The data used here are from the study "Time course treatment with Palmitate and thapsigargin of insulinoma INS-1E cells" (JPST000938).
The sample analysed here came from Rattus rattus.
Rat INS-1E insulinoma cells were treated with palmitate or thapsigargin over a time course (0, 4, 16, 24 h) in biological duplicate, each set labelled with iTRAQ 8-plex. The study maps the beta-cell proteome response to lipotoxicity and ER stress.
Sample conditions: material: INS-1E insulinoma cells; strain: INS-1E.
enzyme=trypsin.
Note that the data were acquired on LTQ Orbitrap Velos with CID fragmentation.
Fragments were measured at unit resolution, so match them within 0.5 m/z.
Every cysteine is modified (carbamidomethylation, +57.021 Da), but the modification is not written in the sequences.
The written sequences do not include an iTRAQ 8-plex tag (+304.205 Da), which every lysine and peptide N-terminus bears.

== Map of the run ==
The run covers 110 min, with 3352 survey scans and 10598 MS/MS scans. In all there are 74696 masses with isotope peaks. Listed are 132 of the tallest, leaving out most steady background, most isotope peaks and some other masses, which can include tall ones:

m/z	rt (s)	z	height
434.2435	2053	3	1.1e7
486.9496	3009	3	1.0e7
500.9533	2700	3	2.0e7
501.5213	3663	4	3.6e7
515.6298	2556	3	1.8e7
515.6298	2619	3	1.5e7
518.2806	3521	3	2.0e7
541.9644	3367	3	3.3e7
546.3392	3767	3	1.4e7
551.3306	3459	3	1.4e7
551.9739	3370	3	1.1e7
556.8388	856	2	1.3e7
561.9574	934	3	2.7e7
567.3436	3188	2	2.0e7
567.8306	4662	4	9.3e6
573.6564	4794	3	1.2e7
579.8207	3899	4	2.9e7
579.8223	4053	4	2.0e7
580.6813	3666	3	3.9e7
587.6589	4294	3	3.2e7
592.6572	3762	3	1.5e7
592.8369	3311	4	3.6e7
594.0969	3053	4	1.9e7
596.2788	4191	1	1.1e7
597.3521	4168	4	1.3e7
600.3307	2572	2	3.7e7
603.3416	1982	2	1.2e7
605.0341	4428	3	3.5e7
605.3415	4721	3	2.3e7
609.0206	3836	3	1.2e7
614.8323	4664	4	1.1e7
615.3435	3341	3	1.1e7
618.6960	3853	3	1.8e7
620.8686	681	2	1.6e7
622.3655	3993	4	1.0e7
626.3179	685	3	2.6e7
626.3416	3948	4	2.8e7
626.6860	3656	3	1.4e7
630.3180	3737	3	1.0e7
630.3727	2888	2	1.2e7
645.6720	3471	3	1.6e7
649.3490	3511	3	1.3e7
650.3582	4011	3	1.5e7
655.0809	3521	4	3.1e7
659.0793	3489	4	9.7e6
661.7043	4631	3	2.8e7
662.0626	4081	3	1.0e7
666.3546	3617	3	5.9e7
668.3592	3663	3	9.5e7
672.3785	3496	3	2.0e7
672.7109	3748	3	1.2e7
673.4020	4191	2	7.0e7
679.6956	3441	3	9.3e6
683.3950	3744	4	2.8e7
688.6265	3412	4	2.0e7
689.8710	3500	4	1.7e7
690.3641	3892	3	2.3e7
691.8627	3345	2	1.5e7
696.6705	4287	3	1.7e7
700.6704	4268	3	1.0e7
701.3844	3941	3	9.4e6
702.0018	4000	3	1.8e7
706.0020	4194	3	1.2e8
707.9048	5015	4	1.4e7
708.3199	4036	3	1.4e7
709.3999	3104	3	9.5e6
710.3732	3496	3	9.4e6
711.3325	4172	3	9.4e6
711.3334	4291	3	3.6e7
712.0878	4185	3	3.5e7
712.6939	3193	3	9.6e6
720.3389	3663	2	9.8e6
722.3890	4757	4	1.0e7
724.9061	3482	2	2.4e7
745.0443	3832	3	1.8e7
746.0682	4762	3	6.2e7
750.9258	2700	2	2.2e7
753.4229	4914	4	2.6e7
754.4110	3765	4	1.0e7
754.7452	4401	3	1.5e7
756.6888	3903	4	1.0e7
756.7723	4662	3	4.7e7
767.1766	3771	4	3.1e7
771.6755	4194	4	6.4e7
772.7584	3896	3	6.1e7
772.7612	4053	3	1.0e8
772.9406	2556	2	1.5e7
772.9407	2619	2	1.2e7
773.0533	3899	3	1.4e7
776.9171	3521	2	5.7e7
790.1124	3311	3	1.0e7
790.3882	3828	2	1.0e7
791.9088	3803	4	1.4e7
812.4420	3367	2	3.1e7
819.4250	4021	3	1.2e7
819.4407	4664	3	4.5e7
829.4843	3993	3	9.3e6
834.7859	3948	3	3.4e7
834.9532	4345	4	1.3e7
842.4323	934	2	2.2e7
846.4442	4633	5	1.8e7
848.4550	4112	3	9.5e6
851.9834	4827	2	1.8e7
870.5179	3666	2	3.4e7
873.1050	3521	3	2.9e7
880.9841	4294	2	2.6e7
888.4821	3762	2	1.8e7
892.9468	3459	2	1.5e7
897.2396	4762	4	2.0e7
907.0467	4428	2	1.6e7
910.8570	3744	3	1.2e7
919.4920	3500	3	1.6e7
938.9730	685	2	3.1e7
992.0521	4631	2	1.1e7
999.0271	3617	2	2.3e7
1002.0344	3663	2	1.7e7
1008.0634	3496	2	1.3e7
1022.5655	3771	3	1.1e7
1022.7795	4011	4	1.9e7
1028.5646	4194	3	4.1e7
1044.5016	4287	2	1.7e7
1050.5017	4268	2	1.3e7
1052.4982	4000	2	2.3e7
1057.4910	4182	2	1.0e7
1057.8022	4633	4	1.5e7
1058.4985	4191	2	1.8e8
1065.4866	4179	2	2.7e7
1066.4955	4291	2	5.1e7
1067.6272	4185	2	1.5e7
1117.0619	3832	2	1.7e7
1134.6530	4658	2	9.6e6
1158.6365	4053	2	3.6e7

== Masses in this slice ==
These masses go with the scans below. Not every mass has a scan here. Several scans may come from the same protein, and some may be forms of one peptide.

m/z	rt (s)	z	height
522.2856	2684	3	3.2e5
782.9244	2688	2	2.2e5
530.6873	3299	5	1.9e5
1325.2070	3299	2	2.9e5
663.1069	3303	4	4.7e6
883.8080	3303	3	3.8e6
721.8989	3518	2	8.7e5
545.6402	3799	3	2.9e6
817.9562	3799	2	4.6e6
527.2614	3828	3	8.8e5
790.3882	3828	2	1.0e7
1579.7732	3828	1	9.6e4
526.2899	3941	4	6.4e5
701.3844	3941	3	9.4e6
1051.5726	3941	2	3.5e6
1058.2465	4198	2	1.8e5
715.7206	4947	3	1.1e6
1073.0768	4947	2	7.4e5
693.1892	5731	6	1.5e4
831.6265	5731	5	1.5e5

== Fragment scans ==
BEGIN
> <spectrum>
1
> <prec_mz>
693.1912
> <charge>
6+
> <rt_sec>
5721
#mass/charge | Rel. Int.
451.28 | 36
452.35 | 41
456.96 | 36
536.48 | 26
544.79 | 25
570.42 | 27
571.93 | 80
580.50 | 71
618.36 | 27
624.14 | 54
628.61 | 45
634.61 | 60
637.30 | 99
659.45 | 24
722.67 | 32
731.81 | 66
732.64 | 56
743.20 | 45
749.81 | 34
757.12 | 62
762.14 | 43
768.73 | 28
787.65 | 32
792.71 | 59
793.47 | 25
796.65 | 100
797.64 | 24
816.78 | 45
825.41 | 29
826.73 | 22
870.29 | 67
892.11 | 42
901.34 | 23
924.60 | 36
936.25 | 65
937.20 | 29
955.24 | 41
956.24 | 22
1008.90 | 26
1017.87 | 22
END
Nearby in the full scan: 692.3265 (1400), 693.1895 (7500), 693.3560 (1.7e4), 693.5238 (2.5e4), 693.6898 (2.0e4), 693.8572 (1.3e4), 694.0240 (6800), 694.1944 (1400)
Proposed peptide: no peptide assigned

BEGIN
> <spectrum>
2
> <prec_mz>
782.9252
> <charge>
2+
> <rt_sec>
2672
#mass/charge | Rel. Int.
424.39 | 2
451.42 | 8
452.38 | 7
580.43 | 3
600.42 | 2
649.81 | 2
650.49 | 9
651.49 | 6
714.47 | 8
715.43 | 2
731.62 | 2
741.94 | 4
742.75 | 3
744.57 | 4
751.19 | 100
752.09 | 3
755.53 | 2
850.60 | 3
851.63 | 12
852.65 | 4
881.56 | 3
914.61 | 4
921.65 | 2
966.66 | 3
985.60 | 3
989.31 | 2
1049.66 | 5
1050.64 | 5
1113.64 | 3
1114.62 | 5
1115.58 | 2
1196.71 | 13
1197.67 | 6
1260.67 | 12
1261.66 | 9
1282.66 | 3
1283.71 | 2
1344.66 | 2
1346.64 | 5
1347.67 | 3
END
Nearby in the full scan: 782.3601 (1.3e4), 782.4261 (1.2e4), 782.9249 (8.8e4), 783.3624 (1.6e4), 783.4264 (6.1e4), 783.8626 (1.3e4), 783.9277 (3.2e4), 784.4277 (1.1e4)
Proposed peptide: FM(+15.99)DTVAEK
ID confidence: firm, 99%
Runners-up: none in contention
From: Clusterin (Clu, P05371, Rattus norvegicus)
Labelled peaks:
* 451.42 = y1
* 580.43 = y2
* 651.49 = y3
* 851.63 = y5
* 966.66 = y6
* 1113.64 = y7
* 452.38 = b1
* 714.47 = b3
* 914.61 = b5
* 985.60 = b6
* 1114.62 = b7
* 424.39 = a1
* 715.43 = b3 iso1
* 852.65 = y5 iso1
* 1115.58 = b7 iso1

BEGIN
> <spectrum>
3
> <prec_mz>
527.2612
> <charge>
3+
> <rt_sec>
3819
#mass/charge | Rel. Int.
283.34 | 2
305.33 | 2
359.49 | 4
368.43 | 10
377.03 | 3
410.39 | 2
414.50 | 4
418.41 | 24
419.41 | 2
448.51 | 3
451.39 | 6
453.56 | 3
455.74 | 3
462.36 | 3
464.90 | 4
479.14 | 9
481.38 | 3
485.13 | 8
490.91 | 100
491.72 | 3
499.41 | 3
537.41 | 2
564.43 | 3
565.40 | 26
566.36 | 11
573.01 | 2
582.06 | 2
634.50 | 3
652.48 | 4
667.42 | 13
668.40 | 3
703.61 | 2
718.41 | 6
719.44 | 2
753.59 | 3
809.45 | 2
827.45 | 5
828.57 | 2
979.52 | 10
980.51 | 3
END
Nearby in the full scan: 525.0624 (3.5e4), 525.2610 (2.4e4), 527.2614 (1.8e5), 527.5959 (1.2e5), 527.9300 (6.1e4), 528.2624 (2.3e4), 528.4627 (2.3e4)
Proposed peptide: IFSTCTDFER
ID confidence: firm, 99%
Runners-up: none in contention
From: Auxilin (Dnajc6, A0A8I6AMT9, Rattus norvegicus)
Labelled peaks:
* 451.39 = y3
* 566.36 = y4
* 667.42 = y5
* 827.45 = y6
* 414.50 = y6^2
* 464.90 = y7^2
* 582.06 = y9^2
* 418.41 = b1
* 652.48 = b3
* 753.59 = b4
* 703.61 = b9^2
* 634.50 = b3-H2O
* 537.41 = a2
* 565.40 = b2 or b7^2
* 419.41 = b1 iso1
* 668.40 = y5 iso1
* 828.57 = y6 iso1

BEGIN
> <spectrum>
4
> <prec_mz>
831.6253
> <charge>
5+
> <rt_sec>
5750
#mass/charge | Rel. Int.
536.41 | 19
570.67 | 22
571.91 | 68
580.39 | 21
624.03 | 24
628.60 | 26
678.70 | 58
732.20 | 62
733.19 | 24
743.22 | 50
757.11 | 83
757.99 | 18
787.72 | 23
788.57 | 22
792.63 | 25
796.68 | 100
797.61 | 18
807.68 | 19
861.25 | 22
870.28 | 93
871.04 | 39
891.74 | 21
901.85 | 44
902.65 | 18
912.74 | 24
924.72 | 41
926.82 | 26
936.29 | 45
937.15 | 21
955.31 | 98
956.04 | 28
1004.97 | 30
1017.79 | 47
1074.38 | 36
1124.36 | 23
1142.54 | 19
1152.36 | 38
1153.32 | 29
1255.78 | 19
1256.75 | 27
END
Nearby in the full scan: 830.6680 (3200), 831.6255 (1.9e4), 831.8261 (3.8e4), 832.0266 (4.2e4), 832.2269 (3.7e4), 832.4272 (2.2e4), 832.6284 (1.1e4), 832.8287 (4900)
Proposed peptide: FQSSAVM(+15.99)ALQEASEAYLVGLFEDTNLCAIH(+15.99)AK
ID confidence: speculative, 35%
Runners-up: none in contention
From: a variant or close relative of Histone H3.1 (Q6LED0, Rattus norvegicus), if the peptide is right
Labelled peaks:
* 624.03 = y8^2
* 732.20 = y10^2
* 796.68 = y11^2
* 870.28 = y12^2
* 955.31 = y14^2
* 580.39 = b2
* 536.41 = b7^2
* 1255.78 = b9
* 792.63 = b12^2
* 1017.79 = b16^2
* 1074.38 = b17^2
* 1152.36 = b19^2
* 924.72 = y22^3 or b6
* 1004.97 = y24^3 or y15^2
* 1142.54 = b8 or y17^2

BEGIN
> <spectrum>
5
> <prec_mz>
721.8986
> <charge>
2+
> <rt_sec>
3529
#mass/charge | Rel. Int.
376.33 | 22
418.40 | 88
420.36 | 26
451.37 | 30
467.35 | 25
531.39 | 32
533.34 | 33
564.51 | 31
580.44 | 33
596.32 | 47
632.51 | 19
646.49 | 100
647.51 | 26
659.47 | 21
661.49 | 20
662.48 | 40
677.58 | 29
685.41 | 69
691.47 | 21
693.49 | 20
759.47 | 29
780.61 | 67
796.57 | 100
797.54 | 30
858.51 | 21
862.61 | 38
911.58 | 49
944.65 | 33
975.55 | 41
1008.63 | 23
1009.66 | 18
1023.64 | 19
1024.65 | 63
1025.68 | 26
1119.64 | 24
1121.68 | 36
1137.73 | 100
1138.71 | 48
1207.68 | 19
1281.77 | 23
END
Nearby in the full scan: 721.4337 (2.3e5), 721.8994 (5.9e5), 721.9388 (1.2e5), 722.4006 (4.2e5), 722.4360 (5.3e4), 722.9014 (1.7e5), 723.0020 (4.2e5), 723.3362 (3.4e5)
Proposed peptide: NLEHLVEER
ID confidence: speculative, 20%
Runners-up: QCRIYELR picked at isotope +1 [speculative, 15%]
More than one sequence is compatible with the scan.
From: Guanylyl cyclase C (Gucy2c, P23897, Rattus norvegicus), if the peptide is right
Labelled peaks (top candidate):
* 911.58 = y7
* 1024.65 = y8
* 661.49 = b3
* 780.61 = b4-H2O
* 1121.68 = b7-H2O
* 1025.68 = y8 iso1

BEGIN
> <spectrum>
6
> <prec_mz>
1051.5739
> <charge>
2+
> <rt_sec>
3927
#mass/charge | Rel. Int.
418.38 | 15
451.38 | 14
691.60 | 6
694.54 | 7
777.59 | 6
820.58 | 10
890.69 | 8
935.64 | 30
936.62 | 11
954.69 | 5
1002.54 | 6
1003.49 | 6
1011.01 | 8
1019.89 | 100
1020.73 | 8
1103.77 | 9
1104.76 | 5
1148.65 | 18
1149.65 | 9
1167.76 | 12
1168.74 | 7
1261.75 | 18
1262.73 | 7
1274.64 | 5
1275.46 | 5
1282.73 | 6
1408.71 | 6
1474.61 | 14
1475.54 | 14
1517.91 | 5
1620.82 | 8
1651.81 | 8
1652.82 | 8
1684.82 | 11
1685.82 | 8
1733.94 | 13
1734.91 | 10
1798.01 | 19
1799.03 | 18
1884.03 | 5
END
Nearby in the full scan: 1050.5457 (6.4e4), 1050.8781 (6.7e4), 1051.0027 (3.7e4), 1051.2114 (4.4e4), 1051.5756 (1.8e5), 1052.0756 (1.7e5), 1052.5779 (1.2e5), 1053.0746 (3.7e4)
Proposed peptide: ICLEDNVLM(+15.99)SGVK
ID confidence: firm, 99%
Runners-up: none in contention
From: Protein FAM3C (Fam3c, Q810F4, Rattus norvegicus)
Labelled peaks:
* 451.38 = y1
* 694.54 = y4
* 954.69 = y6
* 1167.76 = y8
* 1282.73 = y9
* 1684.82 = y12
* 418.38 = b1
* 691.60 = b3
* 820.58 = b4
* 935.64 = b5
* 1148.65 = b7
* 1261.75 = b8
* 1408.71 = b9
* 1651.81 = b12
* 1149.65 = b7 iso1
* 1168.74 = y8 iso1
* 1262.73 = b8 iso1
* 1652.82 = b12 iso1
* 1685.82 = y12 iso1

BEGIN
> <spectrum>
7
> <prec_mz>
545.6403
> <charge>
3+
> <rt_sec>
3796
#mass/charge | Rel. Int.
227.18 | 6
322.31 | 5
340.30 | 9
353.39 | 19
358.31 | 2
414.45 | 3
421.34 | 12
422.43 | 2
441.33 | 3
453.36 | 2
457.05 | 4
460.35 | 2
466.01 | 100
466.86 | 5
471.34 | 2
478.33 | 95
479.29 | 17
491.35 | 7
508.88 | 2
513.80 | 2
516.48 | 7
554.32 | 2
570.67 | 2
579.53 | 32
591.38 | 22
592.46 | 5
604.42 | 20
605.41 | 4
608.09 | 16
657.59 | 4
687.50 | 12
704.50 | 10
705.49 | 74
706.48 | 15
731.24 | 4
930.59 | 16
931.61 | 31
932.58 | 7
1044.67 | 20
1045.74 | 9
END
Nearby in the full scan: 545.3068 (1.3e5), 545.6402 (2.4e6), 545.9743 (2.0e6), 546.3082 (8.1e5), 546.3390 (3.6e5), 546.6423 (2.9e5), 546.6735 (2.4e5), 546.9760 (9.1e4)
Proposed peptide: GEITPELLGVM(+15.99)R
ID confidence: firm, 99%
Runners-up: none in contention
From: Guanine nucleotide-binding protein G(z) subunit alpha (Gnaz, P19627, Rattus norvegicus)
Labelled peaks:
* 322.31 = y2
* 421.34 = y3
* 478.33 = y4
* 591.38 = y5
* 704.50 = y6
* 930.59 = y8
* 466.01 = y8^2
* 516.48 = y9^2
* 491.35 = b2
* 604.42 = b3
* 705.49 = b4
* 931.61 = b6
* 1044.67 = b7
* 579.53 = b8^2
* 608.09 = b9^2
* 657.59 = b10^2
* 731.24 = b11^2
* 460.35 = y4-H2O
* 513.80 = b7-H2O^2
* 687.50 = b4-H2O or y6-NH3
* 422.43 = y3 iso1
* 479.29 = y4 iso1
* 592.46 = y5 iso1
* 605.41 = b3 iso1
* 706.48 = b4 iso1
* 932.58 = b6 iso1
* 1045.74 = b7 iso1

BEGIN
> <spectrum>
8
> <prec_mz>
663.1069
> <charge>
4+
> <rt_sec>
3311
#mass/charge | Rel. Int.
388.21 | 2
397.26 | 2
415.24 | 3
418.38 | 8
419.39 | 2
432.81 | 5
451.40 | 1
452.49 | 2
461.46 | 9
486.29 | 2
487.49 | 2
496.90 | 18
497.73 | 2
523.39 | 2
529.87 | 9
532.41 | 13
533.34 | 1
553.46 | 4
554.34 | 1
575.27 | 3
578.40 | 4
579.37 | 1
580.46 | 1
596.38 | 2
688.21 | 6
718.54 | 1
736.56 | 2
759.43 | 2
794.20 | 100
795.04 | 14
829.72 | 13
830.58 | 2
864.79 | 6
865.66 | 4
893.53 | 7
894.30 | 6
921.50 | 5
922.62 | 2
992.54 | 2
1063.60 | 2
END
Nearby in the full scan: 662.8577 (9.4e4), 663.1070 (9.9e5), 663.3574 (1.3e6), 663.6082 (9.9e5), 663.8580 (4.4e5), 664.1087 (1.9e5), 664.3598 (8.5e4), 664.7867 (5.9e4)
Proposed peptide: LCASGAGAAPDPAVEEIREK
ID confidence: firm, 99%
Runners-up: none in contention
From: Cytosolic Fe-S cluster assembly factor NUBP1 (Nubp1, Q5I0L4, Rattus norvegicus)
Labelled peaks:
* 794.20 = y11^2
* 529.87 = y11^3
* 829.72 = y12^2
* 418.38 = b1
* 578.40 = b2
* 921.50 = b7
* 461.46 = b7^2
* 992.54 = b8
* 496.90 = b8^2
* 1063.60 = b9
* 532.41 = b9^2
* 419.39 = b1 iso1
* 579.37 = b2 iso1
* 922.62 = b7 iso1

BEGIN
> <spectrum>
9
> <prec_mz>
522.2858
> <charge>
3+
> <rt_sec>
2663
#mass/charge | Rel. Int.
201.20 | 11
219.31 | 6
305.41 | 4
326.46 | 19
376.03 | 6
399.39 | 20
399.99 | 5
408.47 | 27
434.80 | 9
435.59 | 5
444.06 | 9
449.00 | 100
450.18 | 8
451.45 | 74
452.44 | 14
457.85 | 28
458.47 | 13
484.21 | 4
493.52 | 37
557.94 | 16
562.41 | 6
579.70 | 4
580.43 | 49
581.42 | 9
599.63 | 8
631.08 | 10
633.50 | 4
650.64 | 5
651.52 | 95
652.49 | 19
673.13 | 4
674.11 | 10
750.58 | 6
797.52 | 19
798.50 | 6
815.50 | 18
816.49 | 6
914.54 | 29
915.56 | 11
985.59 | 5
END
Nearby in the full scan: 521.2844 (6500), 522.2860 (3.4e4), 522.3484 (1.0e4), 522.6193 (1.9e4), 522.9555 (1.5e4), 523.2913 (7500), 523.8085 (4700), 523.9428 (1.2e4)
The same neutral mass as scan 2, at another charge and at about the same time. Shared peaks include scan 2's b5, b6, y1, y2 and y3.
Proposed peptide: FM(+15.99)DTVAEK
ID confidence: firm, 99%
Runners-up: none in contention
From: Clusterin (Clu, P05371, Rattus norvegicus)
Labelled peaks:
* 451.45 = y1
* 580.43 = y2
* 651.52 = y3
* 326.46 = y3^2
* 750.58 = y4
* 376.03 = y4^2
* 815.50 = b4
* 408.47 = b4^2
* 914.54 = b5
* 457.85 = b5^2
* 985.59 = b6
* 493.52 = b6^2
* 562.41 = y2-H2O
* 633.50 = y3-H2O
* 797.52 = b4-H2O
* 399.39 = b4-H2O^2
* 449.00 = b5-H2O^2
* 652.49 = y3 iso1
* 798.50 = b4-H2O iso1
* 816.49 = b4 iso1
* 915.56 = b5 iso1

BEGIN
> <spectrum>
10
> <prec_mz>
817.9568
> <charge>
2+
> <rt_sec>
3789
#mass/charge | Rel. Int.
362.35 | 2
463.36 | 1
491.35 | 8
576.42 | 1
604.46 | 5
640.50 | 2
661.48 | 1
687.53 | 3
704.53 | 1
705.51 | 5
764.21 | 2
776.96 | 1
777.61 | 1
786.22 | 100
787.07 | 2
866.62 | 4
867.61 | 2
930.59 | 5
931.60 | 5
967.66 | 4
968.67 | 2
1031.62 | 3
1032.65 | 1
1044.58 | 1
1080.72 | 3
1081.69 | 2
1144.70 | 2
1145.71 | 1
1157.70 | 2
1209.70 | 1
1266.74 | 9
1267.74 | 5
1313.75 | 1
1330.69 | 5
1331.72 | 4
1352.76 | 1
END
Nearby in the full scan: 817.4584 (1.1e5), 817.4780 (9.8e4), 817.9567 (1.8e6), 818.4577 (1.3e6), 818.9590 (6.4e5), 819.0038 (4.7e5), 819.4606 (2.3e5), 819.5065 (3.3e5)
The same neutral mass as scan 7, at another charge and at about the same time. Shared peaks include that scan's b2, b3, b4, b6 and y8.
Proposed peptide: GEITPELLGVM(+15.99)R
ID confidence: firm, 99%
Runners-up: none in contention
From: Guanine nucleotide-binding protein G(z) subunit alpha (Gnaz, P19627, Rattus norvegicus)
Labelled peaks:
* 930.59 = y8
* 1031.62 = y9
* 1144.70 = y10
* 362.35 = b1
* 491.35 = b2
* 604.46 = b3
* 705.51 = b4
* 931.60 = b6
* 1157.70 = b8
* 463.36 = a2
* 576.42 = a3
* 1032.65 = y9 iso1
* 1145.71 = y10 iso1

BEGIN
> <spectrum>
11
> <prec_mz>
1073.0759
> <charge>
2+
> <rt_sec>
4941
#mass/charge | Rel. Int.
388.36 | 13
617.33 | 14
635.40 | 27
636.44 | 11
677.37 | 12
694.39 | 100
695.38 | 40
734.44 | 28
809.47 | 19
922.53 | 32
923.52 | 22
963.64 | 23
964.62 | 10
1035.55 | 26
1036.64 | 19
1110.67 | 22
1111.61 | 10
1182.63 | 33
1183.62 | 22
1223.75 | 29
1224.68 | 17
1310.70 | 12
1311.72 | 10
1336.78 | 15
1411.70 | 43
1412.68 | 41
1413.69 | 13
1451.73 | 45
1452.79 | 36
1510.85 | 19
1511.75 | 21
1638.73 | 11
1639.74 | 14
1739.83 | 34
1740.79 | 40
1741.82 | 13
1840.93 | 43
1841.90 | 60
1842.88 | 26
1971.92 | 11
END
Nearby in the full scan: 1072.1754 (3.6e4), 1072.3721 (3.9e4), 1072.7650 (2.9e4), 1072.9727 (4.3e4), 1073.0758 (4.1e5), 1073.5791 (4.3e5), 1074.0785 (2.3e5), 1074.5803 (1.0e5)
Proposed peptide: TTQVTQFILDNYIER
ID confidence: firm, 99%
Runners-up: none in contention
From: ATP-dependent DNA/RNA helicase DHX36 (Dhx36, D4A2Z8, Rattus norvegicus)
Labelled peaks:
* 694.39 = y5
* 809.47 = y6
* 922.53 = y7
* 1035.55 = y8
* 1182.63 = y9
* 1310.70 = y10
* 1411.70 = y11
* 1510.85 = y12
* 1638.73 = y13
* 1739.83 = y14
* 635.40 = b3
* 734.44 = b4
* 963.64 = b6
* 1110.67 = b7
* 1223.75 = b8
* 1336.78 = b9
* 1451.73 = b10
* 1841.90 = b13
* 677.37 = y5-NH3
* 617.33 = b3-H2O
* 636.44 = b3 iso1
* 695.38 = y5 iso1
* 923.52 = y7 iso1
* 964.62 = b6 iso1
* 1036.64 = y8 iso1
* 1111.61 = b7 iso1
* 1183.62 = y9 iso1
* 1224.68 = b8 iso1
* 1311.72 = y10 iso1
* 1412.68 = y11 iso1
* 1452.79 = b10 iso1
* 1511.75 = y12 iso1
* 1639.74 = y13 iso1
* 1740.79 = y14 iso1
* 1842.88 = b13 iso1

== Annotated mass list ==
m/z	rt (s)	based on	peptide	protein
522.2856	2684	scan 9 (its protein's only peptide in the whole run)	FM(+15.99)DTVAEK	Clu (rests on one peptide)
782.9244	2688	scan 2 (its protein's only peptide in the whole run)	FM(+15.99)DTVAEK	Clu (rests on one peptide)
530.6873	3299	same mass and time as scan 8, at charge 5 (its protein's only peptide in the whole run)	LCASGAGAAPDPAVEEIREK	Nubp1 (rests on one peptide)
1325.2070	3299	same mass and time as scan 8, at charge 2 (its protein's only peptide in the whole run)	LCASGAGAAPDPAVEEIREK	Nubp1 (rests on one peptide)
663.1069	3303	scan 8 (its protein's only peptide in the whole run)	LCASGAGAAPDPAVEEIREK	Nubp1 (rests on one peptide)
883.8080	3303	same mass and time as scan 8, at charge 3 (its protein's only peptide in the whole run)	LCASGAGAAPDPAVEEIREK	Nubp1 (rests on one peptide)
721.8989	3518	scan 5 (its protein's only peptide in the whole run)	NLEHLVEER (only a guess)	Gucy2c, if the peptide is right (rests on one peptide)
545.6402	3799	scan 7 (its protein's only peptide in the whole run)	GEITPELLGVM(+15.99)R	Gnaz (rests on one peptide)
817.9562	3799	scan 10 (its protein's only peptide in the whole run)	GEITPELLGVM(+15.99)R	Gnaz (rests on one peptide)
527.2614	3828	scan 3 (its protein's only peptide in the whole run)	IFSTCTDFER	Dnajc6 (rests on one peptide)
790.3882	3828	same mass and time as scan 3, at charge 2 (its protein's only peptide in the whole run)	IFSTCTDFER	Dnajc6 (rests on one peptide)
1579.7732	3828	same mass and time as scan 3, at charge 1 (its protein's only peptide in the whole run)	IFSTCTDFER	Dnajc6 (rests on one peptide)
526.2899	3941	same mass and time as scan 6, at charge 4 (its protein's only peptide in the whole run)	ICLEDNVLM(+15.99)SGVK	Fam3c (rests on one peptide)
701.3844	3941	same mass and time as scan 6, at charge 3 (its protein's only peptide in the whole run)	ICLEDNVLM(+15.99)SGVK	Fam3c (rests on one peptide)
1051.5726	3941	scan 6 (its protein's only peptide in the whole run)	ICLEDNVLM(+15.99)SGVK	Fam3c (rests on one peptide)
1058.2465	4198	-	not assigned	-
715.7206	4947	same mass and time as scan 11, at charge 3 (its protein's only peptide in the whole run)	TTQVTQFILDNYIER	Dhx36 (rests on one peptide)
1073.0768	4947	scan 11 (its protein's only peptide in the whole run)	TTQVTQFILDNYIER	Dhx36 (rests on one peptide)
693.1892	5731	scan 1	not assigned	-
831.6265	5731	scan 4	FQSSAVM(+15.99)ALQEASEAYLVGLFEDTNLCAIH(+15.99)AK (only a guess)	a variant or close relative of Histone H3.1 (Q6LED0), if the peptide is right